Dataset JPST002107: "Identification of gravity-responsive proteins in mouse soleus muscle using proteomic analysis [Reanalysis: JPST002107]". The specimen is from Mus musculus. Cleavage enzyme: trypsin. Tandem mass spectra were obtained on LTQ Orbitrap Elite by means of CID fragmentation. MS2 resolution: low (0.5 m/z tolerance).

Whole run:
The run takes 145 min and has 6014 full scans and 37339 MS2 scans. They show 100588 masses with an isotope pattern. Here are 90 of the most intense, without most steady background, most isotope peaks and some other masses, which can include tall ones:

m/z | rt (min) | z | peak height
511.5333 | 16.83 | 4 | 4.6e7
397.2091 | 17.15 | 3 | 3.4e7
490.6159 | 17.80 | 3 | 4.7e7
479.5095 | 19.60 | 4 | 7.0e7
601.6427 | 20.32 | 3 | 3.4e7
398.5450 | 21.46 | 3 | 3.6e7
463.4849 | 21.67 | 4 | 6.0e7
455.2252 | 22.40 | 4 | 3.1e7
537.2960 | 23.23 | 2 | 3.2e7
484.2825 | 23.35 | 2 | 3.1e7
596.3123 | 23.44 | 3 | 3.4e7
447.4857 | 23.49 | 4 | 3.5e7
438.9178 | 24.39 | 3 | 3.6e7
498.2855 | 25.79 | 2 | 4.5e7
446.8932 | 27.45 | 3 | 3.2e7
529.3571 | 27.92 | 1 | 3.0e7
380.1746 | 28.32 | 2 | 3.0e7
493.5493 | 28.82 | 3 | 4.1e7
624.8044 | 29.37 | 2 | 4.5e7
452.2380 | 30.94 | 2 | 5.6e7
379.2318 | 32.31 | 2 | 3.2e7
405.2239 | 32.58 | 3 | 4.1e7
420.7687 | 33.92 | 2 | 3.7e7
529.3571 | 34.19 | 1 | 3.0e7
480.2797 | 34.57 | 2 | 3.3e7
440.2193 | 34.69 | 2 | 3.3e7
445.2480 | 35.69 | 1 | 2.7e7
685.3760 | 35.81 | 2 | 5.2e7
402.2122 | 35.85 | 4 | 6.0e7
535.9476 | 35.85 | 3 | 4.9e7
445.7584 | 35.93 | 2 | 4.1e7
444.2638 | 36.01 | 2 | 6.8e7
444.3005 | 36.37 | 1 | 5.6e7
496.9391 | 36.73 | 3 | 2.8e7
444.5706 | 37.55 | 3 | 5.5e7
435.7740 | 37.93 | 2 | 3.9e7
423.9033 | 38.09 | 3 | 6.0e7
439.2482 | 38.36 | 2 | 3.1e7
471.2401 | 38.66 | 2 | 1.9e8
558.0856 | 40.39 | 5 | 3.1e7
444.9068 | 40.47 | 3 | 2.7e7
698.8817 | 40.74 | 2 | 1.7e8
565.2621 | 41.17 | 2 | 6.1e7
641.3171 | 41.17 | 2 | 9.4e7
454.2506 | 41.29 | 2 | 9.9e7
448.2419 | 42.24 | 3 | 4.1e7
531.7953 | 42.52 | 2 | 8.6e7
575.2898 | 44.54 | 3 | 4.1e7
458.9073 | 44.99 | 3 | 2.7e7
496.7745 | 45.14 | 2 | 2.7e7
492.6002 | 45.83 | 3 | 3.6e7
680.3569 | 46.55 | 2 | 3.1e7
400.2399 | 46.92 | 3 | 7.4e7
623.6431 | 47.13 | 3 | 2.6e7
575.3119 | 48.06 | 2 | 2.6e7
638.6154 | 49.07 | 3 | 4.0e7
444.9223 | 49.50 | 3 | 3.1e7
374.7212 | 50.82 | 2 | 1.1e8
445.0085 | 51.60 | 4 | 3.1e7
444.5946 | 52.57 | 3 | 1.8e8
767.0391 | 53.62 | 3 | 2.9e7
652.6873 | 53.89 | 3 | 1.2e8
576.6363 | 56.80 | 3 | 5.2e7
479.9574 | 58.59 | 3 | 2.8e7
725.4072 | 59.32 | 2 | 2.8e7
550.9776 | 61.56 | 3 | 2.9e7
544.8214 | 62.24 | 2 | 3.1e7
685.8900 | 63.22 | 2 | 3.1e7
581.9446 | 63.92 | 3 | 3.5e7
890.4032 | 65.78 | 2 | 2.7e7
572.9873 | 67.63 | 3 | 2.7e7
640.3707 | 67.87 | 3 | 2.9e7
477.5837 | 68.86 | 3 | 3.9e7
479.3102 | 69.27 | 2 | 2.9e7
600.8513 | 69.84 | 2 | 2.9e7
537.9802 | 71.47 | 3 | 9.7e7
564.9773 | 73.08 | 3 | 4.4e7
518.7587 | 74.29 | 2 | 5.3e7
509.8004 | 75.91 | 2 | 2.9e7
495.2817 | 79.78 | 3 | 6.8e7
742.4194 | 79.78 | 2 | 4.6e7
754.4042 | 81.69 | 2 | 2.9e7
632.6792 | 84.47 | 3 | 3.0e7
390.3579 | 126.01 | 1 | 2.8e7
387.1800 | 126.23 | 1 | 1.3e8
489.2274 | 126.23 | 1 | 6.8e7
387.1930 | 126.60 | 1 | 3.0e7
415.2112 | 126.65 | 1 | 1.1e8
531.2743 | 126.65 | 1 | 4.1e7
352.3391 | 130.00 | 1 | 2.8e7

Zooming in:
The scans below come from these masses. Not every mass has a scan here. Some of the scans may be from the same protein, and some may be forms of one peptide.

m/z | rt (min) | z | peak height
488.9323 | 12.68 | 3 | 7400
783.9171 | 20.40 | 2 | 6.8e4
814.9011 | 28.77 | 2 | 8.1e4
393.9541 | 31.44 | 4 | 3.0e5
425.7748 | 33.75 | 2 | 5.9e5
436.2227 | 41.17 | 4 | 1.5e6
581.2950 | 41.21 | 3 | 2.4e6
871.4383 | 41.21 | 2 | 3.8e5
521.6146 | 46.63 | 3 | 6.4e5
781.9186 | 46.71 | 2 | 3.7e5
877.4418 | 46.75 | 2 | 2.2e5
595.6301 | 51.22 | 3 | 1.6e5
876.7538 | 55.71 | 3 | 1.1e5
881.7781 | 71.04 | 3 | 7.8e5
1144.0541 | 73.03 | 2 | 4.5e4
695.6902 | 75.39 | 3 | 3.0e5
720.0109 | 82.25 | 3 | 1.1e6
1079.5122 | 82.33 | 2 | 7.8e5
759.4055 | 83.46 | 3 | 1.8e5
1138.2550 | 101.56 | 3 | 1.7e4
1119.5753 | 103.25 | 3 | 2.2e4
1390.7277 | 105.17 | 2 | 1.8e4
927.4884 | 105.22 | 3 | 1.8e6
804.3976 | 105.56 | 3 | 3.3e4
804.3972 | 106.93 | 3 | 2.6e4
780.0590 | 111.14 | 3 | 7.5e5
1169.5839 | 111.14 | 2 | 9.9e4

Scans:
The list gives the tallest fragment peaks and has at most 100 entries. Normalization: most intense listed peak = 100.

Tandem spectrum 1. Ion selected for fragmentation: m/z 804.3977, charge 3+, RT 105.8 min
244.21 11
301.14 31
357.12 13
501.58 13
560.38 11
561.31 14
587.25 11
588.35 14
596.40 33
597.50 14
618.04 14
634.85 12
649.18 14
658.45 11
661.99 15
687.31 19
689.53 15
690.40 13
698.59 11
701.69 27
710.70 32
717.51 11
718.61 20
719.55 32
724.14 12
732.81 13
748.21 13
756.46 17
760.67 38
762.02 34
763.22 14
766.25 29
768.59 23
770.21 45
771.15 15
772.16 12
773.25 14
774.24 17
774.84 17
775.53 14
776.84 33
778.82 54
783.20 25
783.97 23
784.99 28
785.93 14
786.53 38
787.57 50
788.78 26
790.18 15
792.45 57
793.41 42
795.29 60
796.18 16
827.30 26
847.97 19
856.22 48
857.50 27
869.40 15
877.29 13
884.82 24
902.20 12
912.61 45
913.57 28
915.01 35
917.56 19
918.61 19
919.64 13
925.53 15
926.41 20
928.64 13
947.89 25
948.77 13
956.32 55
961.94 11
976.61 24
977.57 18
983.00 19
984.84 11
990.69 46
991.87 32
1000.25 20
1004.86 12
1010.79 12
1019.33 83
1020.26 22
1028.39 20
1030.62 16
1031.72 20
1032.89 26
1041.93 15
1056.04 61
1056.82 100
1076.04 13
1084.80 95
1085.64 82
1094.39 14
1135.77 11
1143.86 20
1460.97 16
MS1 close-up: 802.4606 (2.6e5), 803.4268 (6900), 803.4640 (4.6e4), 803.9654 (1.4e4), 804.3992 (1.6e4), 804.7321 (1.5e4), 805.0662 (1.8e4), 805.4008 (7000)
Explained peaks: -
Best candidate: no reliable match

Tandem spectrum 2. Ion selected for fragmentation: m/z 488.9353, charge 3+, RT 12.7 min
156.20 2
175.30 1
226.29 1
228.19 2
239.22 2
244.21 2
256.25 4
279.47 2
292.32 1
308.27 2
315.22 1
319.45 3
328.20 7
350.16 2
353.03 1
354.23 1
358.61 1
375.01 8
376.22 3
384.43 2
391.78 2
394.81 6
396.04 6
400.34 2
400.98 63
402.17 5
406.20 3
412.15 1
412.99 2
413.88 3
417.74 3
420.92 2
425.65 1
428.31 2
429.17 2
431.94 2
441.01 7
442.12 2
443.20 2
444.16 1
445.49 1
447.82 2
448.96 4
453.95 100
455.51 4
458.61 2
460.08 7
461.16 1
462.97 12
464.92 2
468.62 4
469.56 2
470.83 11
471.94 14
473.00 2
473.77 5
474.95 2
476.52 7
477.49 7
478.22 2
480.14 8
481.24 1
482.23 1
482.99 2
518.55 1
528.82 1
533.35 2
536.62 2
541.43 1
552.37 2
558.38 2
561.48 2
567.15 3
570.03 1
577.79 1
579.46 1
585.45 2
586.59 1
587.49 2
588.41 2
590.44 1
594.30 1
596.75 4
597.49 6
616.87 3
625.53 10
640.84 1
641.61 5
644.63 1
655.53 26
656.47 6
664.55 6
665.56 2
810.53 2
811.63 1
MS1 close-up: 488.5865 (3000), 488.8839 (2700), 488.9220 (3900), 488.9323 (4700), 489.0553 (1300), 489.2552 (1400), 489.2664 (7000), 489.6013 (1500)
Explained peaks: -
Best candidate: no peptide assigned

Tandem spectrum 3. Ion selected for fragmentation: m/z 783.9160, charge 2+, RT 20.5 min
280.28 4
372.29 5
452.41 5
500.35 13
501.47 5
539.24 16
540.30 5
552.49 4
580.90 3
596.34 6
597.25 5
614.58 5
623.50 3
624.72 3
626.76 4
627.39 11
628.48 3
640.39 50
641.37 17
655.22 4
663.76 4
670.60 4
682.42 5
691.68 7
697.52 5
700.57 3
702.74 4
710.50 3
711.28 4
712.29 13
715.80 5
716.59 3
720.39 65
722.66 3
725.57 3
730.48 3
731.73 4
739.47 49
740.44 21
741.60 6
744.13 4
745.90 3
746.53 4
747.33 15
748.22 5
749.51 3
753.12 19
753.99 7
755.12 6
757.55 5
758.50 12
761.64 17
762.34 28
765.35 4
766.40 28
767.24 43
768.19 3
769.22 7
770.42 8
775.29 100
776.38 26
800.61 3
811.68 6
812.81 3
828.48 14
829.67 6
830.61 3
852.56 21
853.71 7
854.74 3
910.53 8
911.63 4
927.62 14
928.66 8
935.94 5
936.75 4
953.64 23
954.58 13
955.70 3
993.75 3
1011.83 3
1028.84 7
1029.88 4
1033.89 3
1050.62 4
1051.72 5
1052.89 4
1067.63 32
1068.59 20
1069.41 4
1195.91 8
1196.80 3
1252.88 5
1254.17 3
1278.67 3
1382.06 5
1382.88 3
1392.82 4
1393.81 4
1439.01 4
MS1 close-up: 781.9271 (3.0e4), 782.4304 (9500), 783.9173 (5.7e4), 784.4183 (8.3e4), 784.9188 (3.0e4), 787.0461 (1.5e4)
Explained peaks: p-H2O++ (775.29), y5 (640.39), y6 (739.47), y9 (1067.63), y8 (953.64), y7 (852.56), y6 iso1 (740.44), y9 iso1 (1068.59), y5 iso1 (641.37), y4 (539.24), b8 (927.62), b7 (828.48), y8 iso1 (954.58), b4 (500.35), b8 iso1 (928.66), b8-NH3 (910.53), y7 iso1 (853.71), b7 iso1 (829.67), b5-H2O (596.34), b3 (372.29), y4 iso1 (540.30), b6-H2O (697.52), b4 iso1 (501.47), y3 (452.41), b12 (1392.82), y9-NH3 (1050.62), b12 iso1 (1393.81), b8-NH3 iso1 (911.63), b11 (1278.67)
Best candidate: [+57.0215]-KGEKNTIVTSYNR (prob. 0.45); else K[+57.0215]GEKNTIVTSYNR (prob. 0.15); else KGEK[+57.0215]NTIVTSYNR (prob. 0.10); else something unlisted (prob. 0.30)

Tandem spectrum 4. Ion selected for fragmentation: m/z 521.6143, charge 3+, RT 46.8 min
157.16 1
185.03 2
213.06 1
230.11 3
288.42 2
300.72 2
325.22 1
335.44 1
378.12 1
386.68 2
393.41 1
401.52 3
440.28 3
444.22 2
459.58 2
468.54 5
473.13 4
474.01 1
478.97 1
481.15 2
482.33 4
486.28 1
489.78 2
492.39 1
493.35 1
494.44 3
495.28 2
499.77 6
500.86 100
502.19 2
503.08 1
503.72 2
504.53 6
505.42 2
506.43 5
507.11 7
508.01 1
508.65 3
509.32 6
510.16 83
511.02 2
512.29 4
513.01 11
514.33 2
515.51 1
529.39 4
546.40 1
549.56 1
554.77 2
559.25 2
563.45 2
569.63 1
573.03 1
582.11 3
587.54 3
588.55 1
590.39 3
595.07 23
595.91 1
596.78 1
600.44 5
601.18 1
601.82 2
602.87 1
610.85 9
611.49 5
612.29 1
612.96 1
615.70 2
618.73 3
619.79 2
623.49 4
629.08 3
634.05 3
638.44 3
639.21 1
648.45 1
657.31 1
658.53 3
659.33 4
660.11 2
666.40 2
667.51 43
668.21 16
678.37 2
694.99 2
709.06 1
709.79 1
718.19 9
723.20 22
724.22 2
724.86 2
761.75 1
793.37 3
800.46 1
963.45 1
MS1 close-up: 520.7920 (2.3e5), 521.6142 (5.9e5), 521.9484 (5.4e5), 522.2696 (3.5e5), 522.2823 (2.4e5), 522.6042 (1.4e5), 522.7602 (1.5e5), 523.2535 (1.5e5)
Explained peaks: y11++ (667.51), y12++ (718.19), y10++ (610.85), y5 (600.44), y8++ (468.54), b8++ (482.33), y4-NH3 (512.29), y4 (529.39), b2 (230.11), b11++ (638.44)
Best candidate: [+57.0215]-ATIERDGYAQILR (prob. 0.85); else something unlisted (prob. 0.15)

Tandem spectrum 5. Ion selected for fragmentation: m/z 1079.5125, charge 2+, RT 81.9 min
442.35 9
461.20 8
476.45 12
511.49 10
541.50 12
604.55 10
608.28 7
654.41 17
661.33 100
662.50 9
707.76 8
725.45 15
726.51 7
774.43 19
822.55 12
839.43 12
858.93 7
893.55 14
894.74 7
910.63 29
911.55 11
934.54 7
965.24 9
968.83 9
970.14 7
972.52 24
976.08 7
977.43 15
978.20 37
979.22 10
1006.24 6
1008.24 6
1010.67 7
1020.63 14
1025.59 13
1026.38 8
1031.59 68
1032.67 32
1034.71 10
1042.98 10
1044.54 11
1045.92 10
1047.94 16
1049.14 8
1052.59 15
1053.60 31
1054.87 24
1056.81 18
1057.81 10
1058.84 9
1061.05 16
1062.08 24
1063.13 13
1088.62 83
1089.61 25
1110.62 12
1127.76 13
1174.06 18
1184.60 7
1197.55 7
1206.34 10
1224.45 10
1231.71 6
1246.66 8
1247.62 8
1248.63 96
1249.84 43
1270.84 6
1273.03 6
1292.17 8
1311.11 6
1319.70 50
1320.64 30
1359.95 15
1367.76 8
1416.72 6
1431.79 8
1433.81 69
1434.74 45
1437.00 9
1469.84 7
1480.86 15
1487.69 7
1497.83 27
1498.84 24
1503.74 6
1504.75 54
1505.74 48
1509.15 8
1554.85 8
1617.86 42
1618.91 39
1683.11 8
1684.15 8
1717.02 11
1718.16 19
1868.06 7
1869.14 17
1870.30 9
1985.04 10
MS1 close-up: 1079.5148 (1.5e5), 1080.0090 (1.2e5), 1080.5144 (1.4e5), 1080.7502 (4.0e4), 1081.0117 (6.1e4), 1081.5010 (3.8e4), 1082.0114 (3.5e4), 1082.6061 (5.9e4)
Explained peaks: y5 (661.33), y10 (1248.63), y9 (1088.62), y12 (1433.81), y8 (1031.59), y13 (1504.75), y11 (1319.70), y13 iso1 (1505.74), y12 iso1 (1434.74), y14 (1617.86), y14 iso1 (1618.91), y8 iso1 (1032.67), b11-NH3 (1053.60), y11 iso1 (1320.64), b10 (910.63), b15 (1497.83), y9 iso1 (1089.61), b15 iso1 (1498.84), y18++ (972.52), y6 (774.43), b7 (654.41), b11-H2O (1052.59), b15-NH3 (1480.86), b8 (725.45), b10-NH3 (893.55), b12 (1127.76), b9-NH3 (822.55), b12-NH3 (1110.62), b6 (541.50), b9 (839.43), y3 (476.45), b10 iso1 (911.55), y15 (1717.02), y5 iso1 (662.50), b5 (442.35), b16 (1554.85), b14-NH3 (1367.76), y15++ (858.93), b10-NH3 iso1 (894.74), y13-NH3 (1487.69), b8 iso1 (726.51), a15 (1469.84), y7 (934.54), y10-NH3 (1231.71), y12-NH3 (1416.72)
Best candidate: DVGGIVLANAC[+57.0215]GPC[+57.0215]IGQWDR (prob. 0.99)

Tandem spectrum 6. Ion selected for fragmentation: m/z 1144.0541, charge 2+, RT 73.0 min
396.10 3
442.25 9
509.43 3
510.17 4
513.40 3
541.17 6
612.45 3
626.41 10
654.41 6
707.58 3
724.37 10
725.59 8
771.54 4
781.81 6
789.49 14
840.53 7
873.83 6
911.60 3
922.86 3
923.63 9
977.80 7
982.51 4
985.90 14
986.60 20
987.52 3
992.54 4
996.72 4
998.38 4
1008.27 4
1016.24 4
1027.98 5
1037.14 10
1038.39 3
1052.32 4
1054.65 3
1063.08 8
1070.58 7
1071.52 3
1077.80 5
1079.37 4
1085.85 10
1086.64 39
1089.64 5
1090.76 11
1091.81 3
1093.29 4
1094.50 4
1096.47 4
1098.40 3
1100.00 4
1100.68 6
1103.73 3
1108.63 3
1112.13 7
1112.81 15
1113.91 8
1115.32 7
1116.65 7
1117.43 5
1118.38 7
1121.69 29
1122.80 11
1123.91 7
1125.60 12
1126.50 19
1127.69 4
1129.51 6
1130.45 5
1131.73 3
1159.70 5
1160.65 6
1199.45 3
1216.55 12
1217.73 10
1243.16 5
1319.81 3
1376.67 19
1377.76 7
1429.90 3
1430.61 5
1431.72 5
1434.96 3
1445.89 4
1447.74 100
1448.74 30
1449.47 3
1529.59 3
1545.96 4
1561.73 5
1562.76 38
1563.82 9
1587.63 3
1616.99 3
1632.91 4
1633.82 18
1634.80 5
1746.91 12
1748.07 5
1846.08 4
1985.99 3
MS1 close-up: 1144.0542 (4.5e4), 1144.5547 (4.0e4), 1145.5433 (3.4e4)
Compared with scan 5, this peptide measures about 129.08 Da heavier. Recurring here: scan 5's b5 and b7. Moved by the same mass, divided by the ion's charge: that scan's y12 to 1562.76 (y13 here), y13 to 1633.82 (y14 here), y14 to 1746.91 (y15 here), y15 to 1846.08 (y16 here), y15++ to 923.63 (y16++ here).
Explained peaks: y12 (1447.74), y20++ (1086.64), y13 (1562.76), y12 iso1 (1448.74), y11 (1376.67), y14 (1633.82), y6 (789.49), y15 (1746.91), y10 (1216.55), y19++ (1037.14), y12++ (724.37), a7 (626.41), y10 iso1 (1217.73), b5 (442.25), y13 iso1 (1563.82), y16++ (923.63), y11 iso1 (1377.76), b9 (840.53), b7 (654.41), y12-NH3 (1430.61), y14 iso1 (1634.80), y9 (1159.70), y12-NH3 iso1 (1431.72), y15 iso1 (1748.07), y6-H2O (771.54), y16 (1846.08), b11-NH3 (1054.65), b10 (911.60), b8-H2O (707.58), a6 (513.40)
Best candidate: DVGGIVLAN[+0.9840]AC[+57.0215]GPC[+57.0215]IGQWDRK (prob. 0.99)

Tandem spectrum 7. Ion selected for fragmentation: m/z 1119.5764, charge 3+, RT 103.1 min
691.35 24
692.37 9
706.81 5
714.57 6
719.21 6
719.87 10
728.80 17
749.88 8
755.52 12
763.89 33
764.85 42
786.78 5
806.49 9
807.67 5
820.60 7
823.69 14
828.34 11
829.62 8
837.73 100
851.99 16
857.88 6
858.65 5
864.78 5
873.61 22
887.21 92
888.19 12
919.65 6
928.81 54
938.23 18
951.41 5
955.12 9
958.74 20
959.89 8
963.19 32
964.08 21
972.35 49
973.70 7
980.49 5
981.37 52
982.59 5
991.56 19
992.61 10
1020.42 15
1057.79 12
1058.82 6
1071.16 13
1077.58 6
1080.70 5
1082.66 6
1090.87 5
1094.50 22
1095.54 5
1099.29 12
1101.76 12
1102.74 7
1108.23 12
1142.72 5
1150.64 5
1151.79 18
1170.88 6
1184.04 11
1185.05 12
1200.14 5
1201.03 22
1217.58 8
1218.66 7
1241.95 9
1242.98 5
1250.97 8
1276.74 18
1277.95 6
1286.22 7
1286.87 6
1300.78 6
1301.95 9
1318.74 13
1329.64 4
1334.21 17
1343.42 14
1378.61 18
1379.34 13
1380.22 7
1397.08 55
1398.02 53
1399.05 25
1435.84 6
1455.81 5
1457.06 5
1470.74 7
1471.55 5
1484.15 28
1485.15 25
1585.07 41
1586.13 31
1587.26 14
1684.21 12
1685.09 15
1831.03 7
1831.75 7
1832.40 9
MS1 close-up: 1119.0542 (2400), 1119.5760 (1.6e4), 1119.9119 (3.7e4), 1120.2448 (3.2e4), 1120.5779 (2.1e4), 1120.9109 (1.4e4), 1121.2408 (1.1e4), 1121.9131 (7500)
Explained peaks: b15++ (837.73), b16++ (887.21), y14 (1397.08), b17-H2O++ (928.81), y14 iso1 (1398.02), b18++ (981.37), b18-H2O++ (972.35), y16 (1585.07), b14++ (763.89), y16 iso1 (1586.13), y10 (958.74), b9 (991.56), y25++ (1276.74), b26++ (1378.61), y17 iso1 (1685.09), y20++ (1020.42), b12 (1318.74), y11 (1057.79), y17 (1684.21), y23++ (1184.04), b9 iso1 (992.61), y10 iso1 (959.89), b11 (1217.58), y18 (1831.03), b24++ (1286.22), b11 iso1 (1218.66), y11 iso1 (1058.82), y12 (1170.88), b21++ (1150.64), b22++ (1200.14), b13 (1455.81)
Best candidate: NFTGRNDAN[+0.9840]PETHAFVTSPEIVTALAIAGTLK (prob. 0.65); else NFTGRN[+0.9840]DANPETHAFVTSPEIVTALAIAGTLK (prob. 0.20); else N[+0.9840]FTGRNDANPETHAFVTSPEIVTALAIAGTLK (prob. 0.05)

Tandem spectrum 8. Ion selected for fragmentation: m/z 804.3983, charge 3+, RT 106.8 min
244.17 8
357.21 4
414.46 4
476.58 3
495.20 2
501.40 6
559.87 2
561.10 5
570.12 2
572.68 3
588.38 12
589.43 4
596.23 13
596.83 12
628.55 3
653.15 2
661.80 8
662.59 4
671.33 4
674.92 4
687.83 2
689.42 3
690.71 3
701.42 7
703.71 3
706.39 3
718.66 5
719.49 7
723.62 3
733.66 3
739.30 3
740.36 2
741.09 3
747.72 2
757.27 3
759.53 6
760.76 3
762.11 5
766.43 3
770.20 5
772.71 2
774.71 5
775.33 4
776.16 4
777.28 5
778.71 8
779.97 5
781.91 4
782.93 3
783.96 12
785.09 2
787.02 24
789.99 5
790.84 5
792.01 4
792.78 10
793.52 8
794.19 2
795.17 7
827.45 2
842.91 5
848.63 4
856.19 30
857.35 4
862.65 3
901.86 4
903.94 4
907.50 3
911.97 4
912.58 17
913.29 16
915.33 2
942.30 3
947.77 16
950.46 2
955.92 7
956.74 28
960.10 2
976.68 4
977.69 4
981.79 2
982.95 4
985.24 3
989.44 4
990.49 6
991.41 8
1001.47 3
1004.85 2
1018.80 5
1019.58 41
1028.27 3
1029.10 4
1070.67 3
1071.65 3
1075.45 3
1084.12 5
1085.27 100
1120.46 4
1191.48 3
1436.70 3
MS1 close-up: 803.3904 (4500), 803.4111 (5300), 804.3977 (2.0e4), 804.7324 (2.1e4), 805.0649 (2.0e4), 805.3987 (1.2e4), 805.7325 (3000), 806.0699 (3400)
Explained peaks: b15++ (856.19), b16++ (912.58), b11++ (596.23), y6 (588.38), b12++ (661.80), y2 (244.17), y7 (701.42), y5 (501.40), b10 (1120.46), y8 (848.63), y9 (976.68), b6-H2O (671.33), b9 (989.44), y6 iso1 (589.43), y10-H2O (1071.65), b11 (1191.48), b6 (689.42)
Best candidate: [+57.0215]-VAM[+15.9949]QDATAQMAMLQFISSGLPK (prob. 0.35); else something unlisted (prob. 0.65)

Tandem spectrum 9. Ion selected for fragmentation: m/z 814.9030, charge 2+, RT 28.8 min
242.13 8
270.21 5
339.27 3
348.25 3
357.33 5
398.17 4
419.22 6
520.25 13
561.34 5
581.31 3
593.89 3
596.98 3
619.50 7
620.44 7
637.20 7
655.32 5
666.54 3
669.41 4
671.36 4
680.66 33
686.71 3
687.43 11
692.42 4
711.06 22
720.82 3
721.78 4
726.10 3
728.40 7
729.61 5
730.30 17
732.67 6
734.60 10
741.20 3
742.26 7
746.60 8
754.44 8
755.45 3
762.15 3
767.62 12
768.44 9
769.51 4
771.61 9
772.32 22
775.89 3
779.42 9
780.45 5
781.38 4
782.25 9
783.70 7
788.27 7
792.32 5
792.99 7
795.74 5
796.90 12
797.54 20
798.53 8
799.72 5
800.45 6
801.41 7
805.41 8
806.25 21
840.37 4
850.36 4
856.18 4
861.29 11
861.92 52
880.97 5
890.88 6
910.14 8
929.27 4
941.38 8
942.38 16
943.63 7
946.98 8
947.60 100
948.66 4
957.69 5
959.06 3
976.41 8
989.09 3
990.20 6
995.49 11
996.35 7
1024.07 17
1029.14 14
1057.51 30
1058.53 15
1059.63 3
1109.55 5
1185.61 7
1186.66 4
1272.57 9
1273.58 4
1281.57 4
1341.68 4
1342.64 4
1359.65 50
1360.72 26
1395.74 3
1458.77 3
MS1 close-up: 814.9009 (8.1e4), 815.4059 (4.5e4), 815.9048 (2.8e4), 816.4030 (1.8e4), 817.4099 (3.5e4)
Explained peaks: y12 (1359.65), y12++ (680.66), y9 (1057.51), y12 iso1 (1360.72), p-H2O++ (806.25), y8 (942.38), y9 iso1 (1058.53), y5 (520.25), b6 (687.43), y7 (779.42), y11 (1272.57), a2 (242.13), y10 (1185.61), y6 (619.50), y4 (419.22), b2 (270.21), y7 iso1 (780.45), b3 (357.33), b9 (1109.55), b7 (850.36), y12-NH3 (1342.64), y11 iso1 (1273.58), b6-H2O (669.41), y10 iso1 (1186.66), y12-H2O (1341.68), b11 (1281.57), y3 (348.25), b12 (1395.74), b3-H2O (339.27), y13 (1458.77)
Best candidate: [+57.0215]-IVSSKDYC[+57.0215]VTANSK (prob. 0.80); else something unlisted (prob. 0.20)

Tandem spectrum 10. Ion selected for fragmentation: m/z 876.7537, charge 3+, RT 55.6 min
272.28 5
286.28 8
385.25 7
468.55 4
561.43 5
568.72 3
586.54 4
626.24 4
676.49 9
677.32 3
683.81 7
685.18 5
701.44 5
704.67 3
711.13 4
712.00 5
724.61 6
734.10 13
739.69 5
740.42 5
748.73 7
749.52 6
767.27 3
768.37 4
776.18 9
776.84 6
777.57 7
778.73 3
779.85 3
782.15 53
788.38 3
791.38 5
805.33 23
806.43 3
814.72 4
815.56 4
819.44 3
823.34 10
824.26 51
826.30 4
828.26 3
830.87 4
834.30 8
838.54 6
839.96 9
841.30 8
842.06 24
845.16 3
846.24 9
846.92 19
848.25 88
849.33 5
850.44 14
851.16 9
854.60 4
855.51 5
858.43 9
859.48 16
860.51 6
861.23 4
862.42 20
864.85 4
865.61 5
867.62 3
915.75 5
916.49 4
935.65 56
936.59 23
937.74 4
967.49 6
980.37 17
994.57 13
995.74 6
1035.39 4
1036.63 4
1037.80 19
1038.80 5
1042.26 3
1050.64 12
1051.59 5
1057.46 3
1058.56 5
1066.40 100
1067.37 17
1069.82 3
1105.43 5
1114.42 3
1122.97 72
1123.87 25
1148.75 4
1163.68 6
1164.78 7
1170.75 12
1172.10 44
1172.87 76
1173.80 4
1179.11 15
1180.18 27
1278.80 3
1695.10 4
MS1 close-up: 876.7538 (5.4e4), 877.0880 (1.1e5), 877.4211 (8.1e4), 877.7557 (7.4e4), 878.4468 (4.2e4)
Explained peaks: y19++ (1066.40), y20++ (1122.97), y21+++ (782.15), y21++ (1172.10), y18++ (1037.80), y17++ (980.37), b21++ (1179.11), y7 (850.44), y15++ (858.43), b2 (286.28), b3 (385.25), y12++ (683.81), y14++ (776.84), y2 (272.28)
Best candidate: WVVIGDENYGEGSSREH[+57.0215]AALEPR (prob. 0.60); else WVVIGDENYGEGSSREHAALE[+57.0215]PR (prob. 0.05); else something unlisted (prob. 0.35)

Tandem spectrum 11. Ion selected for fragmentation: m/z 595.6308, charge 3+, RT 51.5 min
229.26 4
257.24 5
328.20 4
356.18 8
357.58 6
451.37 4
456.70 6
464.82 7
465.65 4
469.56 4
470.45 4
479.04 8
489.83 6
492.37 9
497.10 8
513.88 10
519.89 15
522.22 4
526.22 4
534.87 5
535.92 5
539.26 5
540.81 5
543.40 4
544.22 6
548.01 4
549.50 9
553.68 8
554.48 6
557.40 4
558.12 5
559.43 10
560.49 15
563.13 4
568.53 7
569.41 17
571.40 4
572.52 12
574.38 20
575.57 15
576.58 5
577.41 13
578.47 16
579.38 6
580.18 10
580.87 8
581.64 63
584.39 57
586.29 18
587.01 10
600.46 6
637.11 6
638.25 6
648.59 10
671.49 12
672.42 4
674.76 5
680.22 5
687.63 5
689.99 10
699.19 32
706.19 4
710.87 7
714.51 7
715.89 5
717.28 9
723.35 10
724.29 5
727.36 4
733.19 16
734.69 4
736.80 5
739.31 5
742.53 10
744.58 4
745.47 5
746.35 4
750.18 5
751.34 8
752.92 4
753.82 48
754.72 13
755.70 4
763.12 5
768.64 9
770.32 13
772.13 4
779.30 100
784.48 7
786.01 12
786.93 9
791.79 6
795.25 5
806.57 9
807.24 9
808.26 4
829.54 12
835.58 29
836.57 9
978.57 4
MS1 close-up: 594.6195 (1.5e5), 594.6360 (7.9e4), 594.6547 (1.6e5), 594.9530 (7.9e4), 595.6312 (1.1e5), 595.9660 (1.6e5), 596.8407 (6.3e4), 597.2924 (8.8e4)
Explained peaks: y14++ (779.30), b11-H2O++ (584.39), y13++ (699.19), y14+++ (519.89), y8 (829.54), y6 (671.49), y12++ (648.59), y7 (742.53), y5 (600.46), b6 (706.19), b2 (229.26), y6 iso1 (672.42), y4 (543.40)
Best candidate: [+43.0058]-GKC[+57.0215]TTDHISAAGPWLK (prob. 0.70); else GK[+43.0058]C[+57.0215]TTDHISAAGPWLK (prob. 0.10); else something unlisted (prob. 0.20)

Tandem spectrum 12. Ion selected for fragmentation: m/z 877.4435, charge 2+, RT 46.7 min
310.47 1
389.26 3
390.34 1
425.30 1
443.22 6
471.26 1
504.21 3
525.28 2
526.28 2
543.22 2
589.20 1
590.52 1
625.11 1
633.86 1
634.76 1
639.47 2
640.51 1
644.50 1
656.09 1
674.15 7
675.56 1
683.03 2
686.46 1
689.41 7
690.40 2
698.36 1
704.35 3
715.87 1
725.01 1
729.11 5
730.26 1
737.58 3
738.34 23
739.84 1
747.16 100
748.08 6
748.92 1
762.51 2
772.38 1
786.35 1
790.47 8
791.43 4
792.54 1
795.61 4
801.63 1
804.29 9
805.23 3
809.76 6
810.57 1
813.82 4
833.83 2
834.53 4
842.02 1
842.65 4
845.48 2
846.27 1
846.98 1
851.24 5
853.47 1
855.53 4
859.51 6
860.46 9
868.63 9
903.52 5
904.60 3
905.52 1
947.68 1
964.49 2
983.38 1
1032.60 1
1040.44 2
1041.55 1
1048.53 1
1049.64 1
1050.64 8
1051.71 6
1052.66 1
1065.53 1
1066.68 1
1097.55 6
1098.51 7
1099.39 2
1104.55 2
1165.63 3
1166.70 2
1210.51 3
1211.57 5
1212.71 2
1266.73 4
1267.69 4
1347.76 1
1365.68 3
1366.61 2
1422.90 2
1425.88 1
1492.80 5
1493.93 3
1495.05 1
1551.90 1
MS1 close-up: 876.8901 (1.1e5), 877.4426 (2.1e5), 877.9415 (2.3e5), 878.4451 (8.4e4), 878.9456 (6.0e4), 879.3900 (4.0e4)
Explained peaks: y13++ (747.16), y13-H2O++ or y13-NH3++ (738.34), p-H2O++ (868.63), y14++ or b14++ (804.29), y9 (1050.64), y7 (790.47), y6 (689.41), y9 iso1 (1051.71), y8 (903.52), y13 (1492.80), b7 (851.24), y11 (1266.73), y7 iso1 (791.43), y11 iso1 (1267.69), y13 iso1 (1493.93), y10 (1165.63), b6 (704.35), b12 (1365.68), y3 (389.26), y8 iso1 (904.60), y4 (504.21), y10 iso1 (1166.70), b8 (964.49), b12 iso1 (1366.61), y6 iso1 (690.40), y3 iso1 (390.34)
Best candidate: FNPETDFLTGKDGK[+57.0215]K (prob. 0.70); else FNPETDFLTGKDGKK[+57.0215] (prob. 0.05); else something unlisted (prob. 0.25)

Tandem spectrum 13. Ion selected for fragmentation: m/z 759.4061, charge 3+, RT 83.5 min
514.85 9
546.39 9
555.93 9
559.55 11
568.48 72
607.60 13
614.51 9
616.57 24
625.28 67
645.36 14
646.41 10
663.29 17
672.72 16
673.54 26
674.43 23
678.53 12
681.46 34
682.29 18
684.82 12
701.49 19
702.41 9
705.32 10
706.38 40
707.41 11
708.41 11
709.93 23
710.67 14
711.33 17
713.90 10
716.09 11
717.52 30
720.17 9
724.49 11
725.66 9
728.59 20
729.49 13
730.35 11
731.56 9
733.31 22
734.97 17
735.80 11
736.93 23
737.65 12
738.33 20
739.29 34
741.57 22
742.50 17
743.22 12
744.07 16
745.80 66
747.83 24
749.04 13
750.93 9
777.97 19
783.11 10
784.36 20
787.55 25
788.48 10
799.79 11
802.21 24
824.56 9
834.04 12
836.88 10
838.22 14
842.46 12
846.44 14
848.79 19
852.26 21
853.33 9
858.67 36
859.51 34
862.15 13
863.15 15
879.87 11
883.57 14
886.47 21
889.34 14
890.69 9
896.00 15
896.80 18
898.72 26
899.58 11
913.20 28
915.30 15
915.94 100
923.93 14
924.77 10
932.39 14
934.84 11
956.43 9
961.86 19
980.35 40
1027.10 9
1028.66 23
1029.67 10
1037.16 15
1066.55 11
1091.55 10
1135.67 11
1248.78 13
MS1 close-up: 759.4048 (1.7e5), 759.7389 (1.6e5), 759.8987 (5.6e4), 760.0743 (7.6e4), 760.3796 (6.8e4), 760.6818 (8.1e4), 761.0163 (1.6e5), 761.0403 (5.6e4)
Explained peaks: b17++ (915.94), b10++ (568.48), b11++ (625.28), b14++ (745.80), b18++ (980.35), y8 (858.67), b12++ (681.46), y7 (787.55), b15++ (802.21), b13++ (709.93), y10 (1028.66), y6 (674.43), b19++ (1037.16), b11 (1248.78), b10 (1135.67), y10 iso1 (1029.67), y7 iso1 (788.48), y10++ (514.85)
Best candidate: [+57.0215]-GHLDNISNNLLIGAINIENGK (prob. 0.45); else GH[+57.0215]LDNISNNLLIGAINIENGK (prob. 0.20); else GHLD[+57.0215]NISNNLLIGAINIENGK (prob. 0.05); else something unlisted (prob. 0.30)

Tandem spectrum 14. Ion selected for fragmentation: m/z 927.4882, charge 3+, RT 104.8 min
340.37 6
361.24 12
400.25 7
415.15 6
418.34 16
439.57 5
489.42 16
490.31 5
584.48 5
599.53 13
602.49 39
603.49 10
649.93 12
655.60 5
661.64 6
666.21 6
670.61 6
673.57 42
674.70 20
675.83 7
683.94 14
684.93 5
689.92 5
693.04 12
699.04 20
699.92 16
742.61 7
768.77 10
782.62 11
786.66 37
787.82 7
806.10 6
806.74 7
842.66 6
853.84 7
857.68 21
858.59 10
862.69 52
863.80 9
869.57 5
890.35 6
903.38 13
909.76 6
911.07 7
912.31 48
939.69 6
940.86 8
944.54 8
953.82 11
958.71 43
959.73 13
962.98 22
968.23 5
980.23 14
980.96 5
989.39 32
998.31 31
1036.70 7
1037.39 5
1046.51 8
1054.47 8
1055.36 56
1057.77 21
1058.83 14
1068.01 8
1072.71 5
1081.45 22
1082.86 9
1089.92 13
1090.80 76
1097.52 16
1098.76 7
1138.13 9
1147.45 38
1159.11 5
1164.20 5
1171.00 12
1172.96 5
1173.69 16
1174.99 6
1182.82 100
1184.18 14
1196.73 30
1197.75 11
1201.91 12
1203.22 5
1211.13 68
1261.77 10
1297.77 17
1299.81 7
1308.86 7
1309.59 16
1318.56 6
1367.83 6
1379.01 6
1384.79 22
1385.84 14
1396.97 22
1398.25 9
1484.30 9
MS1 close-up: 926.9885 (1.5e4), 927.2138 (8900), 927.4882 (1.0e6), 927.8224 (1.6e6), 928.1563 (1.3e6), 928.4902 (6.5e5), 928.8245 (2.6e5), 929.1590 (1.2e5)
Explained peaks: b16++ (862.69), b17++ (912.31), y10 (958.71), y7 (673.57), y6 (602.49), y8 (786.66), b19++ (998.31), b11 (1196.73), b13 (1384.79), y14 (1396.97), y9 (857.68), y11 (1057.77), y14++ (699.04), y7 iso1 (674.70), b12 (1297.77), y4 (418.34), y5 (489.42), b10 (1097.52), b13-H2O++ (683.94), y11 iso1 (1058.83), b13 iso1 (1385.84), y10 iso1 (959.73), b13++ (693.04), b24-H2O++ (1201.91), y3 (361.24), y12 (1171.00), b18-H2O++ (953.82), b11 iso1 (1197.75), y9 iso1 (858.59), y6 iso1 (603.49), b26-H2O++ (1308.86), y13 (1299.81), y8 iso1 (787.82), b15++ (806.10), b4 (415.15), y17++ (842.66), y6-H2O (584.48), y5 iso1 (490.31), y7-H2O (655.60)
Best candidate: NDANPETHAFVTSPEIVTALAIAGTLK (prob. 0.99)

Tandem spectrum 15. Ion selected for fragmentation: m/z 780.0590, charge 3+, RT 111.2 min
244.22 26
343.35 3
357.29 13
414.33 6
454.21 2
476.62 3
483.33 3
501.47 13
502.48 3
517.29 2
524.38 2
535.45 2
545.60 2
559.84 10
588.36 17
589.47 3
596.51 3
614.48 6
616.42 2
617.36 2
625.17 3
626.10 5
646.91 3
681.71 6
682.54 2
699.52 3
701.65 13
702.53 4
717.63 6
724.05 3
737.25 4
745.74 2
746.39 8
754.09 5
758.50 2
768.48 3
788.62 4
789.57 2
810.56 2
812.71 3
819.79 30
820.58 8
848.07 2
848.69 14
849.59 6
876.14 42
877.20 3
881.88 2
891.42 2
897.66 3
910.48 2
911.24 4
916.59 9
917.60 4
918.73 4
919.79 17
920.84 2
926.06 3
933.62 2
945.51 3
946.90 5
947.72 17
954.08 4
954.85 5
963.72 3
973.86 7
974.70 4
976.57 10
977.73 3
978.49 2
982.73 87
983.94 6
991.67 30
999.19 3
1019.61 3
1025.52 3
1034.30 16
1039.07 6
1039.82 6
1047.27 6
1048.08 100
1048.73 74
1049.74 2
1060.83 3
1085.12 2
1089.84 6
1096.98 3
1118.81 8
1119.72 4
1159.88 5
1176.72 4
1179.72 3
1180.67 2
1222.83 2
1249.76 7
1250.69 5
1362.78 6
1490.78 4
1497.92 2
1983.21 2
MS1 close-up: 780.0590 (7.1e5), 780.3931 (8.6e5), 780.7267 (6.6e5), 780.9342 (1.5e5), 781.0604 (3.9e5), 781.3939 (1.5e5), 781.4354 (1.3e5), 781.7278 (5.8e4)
Explained peaks: b20++ (1048.08), b19-H2O++ (982.73), b16++ (876.14), b15++ (819.79), b19++ (991.67), y2 (244.22), b17++ (919.79), y6 (588.36), y8 (848.69), y3 (357.29), y5 (501.47), y7 (701.65), y9 (976.57), b11++ (559.84), b9 (916.59), b11 (1118.81), b12 (1249.76), y4 (414.33), y10 (1089.84), b7 (717.63), b13 (1362.78), y8 iso1 (849.59), b12 iso1 (1250.69), b14 (1490.78), b11 iso1 (1119.72), b8 (788.62), b9 iso1 (917.60), y7 iso1 (702.53), y5 iso1 (502.48), y6 iso1 (589.47), b7-H2O (699.52), y9 iso1 (977.73), y17++ (897.66), b6 (616.42), b8 iso1 (789.57)
Best candidate: VAMQDATAQMAMLQFISSGLPK (prob. 0.99)

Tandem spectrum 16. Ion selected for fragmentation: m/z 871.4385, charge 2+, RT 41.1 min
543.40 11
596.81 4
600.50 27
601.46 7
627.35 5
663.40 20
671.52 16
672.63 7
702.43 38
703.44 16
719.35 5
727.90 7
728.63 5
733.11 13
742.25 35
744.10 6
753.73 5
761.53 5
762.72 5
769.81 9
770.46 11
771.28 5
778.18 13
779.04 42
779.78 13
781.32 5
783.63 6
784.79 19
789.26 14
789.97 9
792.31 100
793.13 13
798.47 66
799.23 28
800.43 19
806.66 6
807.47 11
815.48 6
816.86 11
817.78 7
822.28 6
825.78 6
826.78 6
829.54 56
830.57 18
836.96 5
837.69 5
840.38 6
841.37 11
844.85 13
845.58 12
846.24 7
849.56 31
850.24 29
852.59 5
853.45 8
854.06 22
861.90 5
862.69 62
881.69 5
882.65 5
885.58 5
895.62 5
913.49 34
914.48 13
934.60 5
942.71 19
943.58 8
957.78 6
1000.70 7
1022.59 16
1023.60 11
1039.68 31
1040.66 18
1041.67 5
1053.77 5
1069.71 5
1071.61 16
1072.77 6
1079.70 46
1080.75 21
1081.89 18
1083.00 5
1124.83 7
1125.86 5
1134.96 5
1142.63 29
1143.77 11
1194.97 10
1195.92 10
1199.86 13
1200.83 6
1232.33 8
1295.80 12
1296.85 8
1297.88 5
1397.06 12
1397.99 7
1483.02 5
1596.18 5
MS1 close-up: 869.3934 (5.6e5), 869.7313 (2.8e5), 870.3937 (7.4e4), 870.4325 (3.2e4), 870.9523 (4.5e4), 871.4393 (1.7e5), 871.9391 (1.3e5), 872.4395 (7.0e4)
Explained peaks: b15++ (798.47), p-H2O++ (862.69), y8 (829.54), y10 (1079.70), y14++ (779.04), b14++ (742.25), b8 (913.49), b11 (1142.63), y5 (600.50), y10 iso1 (1080.75), b6 (663.40), b7 (800.43), y9 (942.71), y8 iso1 (830.57), y6 (671.52), b10 (1071.61), b8 iso1 (914.48), y12 (1295.80), y4 (543.40), b11 iso1 (1143.77), y9 iso1 (943.58), y12 iso1 (1296.85), y5 iso1 (601.46), y6 iso1 (672.63), b10 iso1 (1072.77)
Best candidate: GKC[+57.0215]TTDHISAAGPWLK (prob. 0.99)

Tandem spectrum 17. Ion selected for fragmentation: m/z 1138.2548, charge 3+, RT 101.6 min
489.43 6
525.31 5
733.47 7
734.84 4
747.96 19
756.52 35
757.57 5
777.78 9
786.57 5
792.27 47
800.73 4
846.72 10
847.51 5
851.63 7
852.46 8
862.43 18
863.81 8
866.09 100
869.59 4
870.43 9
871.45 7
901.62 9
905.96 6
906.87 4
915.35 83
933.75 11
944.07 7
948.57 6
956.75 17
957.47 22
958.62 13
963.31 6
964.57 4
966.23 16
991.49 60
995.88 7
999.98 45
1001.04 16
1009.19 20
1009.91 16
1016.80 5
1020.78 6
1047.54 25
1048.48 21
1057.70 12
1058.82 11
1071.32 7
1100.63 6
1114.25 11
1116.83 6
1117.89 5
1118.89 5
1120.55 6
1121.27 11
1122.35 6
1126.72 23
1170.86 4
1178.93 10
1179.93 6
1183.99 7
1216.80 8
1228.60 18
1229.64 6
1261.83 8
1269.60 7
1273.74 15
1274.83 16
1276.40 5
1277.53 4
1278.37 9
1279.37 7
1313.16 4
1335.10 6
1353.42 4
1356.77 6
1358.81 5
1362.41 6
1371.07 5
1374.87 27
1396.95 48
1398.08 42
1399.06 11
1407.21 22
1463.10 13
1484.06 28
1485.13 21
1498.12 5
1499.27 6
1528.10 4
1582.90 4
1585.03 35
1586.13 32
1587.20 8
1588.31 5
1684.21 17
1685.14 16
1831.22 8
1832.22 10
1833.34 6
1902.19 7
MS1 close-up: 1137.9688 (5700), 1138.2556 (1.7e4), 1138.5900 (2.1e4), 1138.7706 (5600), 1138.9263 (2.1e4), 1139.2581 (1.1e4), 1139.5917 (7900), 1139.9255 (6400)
Compared with scan 14, the neutral mass is about 632.30 Da heavier. Recurring here: scan 14's y5, y8, y12 and y14. Shifted by that mass, divided by the ion's charge: scan 14's b4 to 1047.54 (b9 here), b13++ to 1009.19 (b18++ here), b16++ to 1178.93 (b21++ here).
Explained peaks: b16++ (915.35), y14 (1396.95), y14 iso1 (1398.08), y16 (1585.03), b13++ (756.52), y16 iso1 (1586.13), y15 (1484.06), b9 (1047.54), y15 iso1 (1485.13), b18++ (1009.19), b7 (862.43), y17 (1684.21), b17-H2O++ (956.75), y17 iso1 (1685.14), b11 (1273.74), b27++ (1463.10), y11 or b19++ (1057.70), b21++ (1178.93), y18 iso1 (1832.22), y18 (1831.22), y19 (1902.19), y23++ (1183.99), b12-H2O (1356.77), y5 (489.43), y8 (786.57), y25++ (1276.40), b14 (1582.90), y12 (1170.86)
Best candidate: [+57.0215]-NFTGRNDANPETHAFVTSPEIVTALAIAGTLK (prob. 0.60); else NFTGRND[+57.0215]ANPETHAFVTSPEIVTALAIAGTLK (prob. 0.10); else something unlisted (prob. 0.30)

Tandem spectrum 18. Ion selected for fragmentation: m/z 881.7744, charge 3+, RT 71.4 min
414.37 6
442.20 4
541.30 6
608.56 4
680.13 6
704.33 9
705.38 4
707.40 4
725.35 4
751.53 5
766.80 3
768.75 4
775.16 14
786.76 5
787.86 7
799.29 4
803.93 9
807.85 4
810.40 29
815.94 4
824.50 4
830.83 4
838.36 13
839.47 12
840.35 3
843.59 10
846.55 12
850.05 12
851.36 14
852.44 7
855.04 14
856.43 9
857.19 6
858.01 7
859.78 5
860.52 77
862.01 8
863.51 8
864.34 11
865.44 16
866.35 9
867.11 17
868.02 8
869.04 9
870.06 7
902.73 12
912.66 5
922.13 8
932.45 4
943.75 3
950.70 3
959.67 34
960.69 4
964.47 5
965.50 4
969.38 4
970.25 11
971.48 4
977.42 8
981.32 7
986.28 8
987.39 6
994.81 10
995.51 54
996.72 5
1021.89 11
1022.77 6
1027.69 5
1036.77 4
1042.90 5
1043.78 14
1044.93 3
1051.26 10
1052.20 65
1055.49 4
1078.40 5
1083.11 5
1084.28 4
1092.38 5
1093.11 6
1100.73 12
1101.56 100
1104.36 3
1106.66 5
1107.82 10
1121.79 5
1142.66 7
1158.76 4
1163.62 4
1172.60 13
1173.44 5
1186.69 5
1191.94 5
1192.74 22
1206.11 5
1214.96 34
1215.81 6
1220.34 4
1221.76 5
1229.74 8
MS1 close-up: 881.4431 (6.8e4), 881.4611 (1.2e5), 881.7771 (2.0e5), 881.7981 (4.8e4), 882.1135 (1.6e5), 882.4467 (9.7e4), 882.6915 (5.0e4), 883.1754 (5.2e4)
Explained peaks: y19++ (1101.56), y18++ (1052.20), y17++ (995.51), y22++ (1214.96), y16++ (959.67), b22++ (1192.74), y14++ (867.11), y15++ (902.73), y23+++ (843.59), b6 (541.30), b5 (442.20), b8 (725.35)
Best candidate: DVGGIVLAN[+0.9840]AC[+57.0215]GPC[+57.0215]IGQWDRKDIK (prob. 0.30); else DVGGIVLANAC[+57.0215]GPC[+57.0215]IGQ[+0.9840]WDRKDIK (prob. 0.10); else something unlisted (prob. 0.60)

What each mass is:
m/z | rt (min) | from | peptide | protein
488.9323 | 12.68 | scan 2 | unlabelled | -
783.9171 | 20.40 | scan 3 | [+57.0215]-KGEKNTIVTSYNR (only a guess) | Aco2, if the peptide is right
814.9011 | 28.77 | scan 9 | [+57.0215]-IVSSKDYC[+57.0215]VTANSK (uncertain) | Ldha, if the peptide is right
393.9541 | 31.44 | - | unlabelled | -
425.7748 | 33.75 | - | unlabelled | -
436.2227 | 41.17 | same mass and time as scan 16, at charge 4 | GKC[+57.0215]TTDHISAAGPWLK | Aco2
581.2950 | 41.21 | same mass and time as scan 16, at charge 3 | GKC[+57.0215]TTDHISAAGPWLK | Aco2
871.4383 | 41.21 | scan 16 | GKC[+57.0215]TTDHISAAGPWLK | Aco2
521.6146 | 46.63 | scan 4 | [+57.0215]-ATIERDGYAQILR | Aco2
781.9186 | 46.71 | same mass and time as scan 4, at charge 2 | [+57.0215]-ATIERDGYAQILR | Aco2
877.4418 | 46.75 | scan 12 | FNPETDFLTGKDGK[+57.0215]K (uncertain) | Aco2, if the peptide is right
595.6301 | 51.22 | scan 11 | [+43.0058]-GKC[+57.0215]TTDHISAAGPWLK (uncertain) | Aco2, if the peptide is right
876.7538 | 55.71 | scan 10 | WVVIGDENYGEGSSREH[+57.0215]AALEPR (uncertain) | Aco2, if the peptide is right
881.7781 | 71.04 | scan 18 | DVGGIVLAN[+0.9840]AC[+57.0215]GPC[+57.0215]IGQWDRKDIK (only a guess) | Aco2, if the peptide is right
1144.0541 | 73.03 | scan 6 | DVGGIVLAN[+0.9840]AC[+57.0215]GPC[+57.0215]IGQWDRK | Aco2
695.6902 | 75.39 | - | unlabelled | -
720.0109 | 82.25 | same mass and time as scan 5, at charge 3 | DVGGIVLANAC[+57.0215]GPC[+57.0215]IGQWDR | Aco2
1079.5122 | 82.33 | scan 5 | DVGGIVLANAC[+57.0215]GPC[+57.0215]IGQWDR | Aco2
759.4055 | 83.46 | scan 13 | [+57.0215]-GHLDNISNNLLIGAINIENGK (only a guess) | Aco2, if the peptide is right
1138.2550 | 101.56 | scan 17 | [+57.0215]-NFTGRNDANPETHAFVTSPEIVTALAIAGTLK (uncertain) | Aco2, if the peptide is right
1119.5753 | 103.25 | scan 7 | NFTGRNDAN[+0.9840]PETHAFVTSPEIVTALAIAGTLK (site uncertain) | Aco2
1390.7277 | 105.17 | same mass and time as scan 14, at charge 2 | NDANPETHAFVTSPEIVTALAIAGTLK | Aco2
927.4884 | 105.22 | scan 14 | NDANPETHAFVTSPEIVTALAIAGTLK | Aco2
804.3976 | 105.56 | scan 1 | unlabelled | -
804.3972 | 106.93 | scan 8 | [+57.0215]-VAM[+15.9949]QDATAQMAMLQFISSGLPK (only a guess) | Aco2, if the peptide is right
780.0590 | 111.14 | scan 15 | VAMQDATAQMAMLQFISSGLPK | Aco2
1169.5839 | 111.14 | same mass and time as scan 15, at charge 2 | VAMQDATAQMAMLQFISSGLPK | Aco2

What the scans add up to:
- Scans 4, 5, 6, 7, 14, 15 and 16: 7 peptides of Aconitate hydratase, mitochondrial (Aco2, Q99KI0). These scans cover residues 96-117, 425-458, 475-506 and 590-605 of its 780 residues. Scans 3, 8, 10, 11, 12, 13, 17 and 18 may belong here too.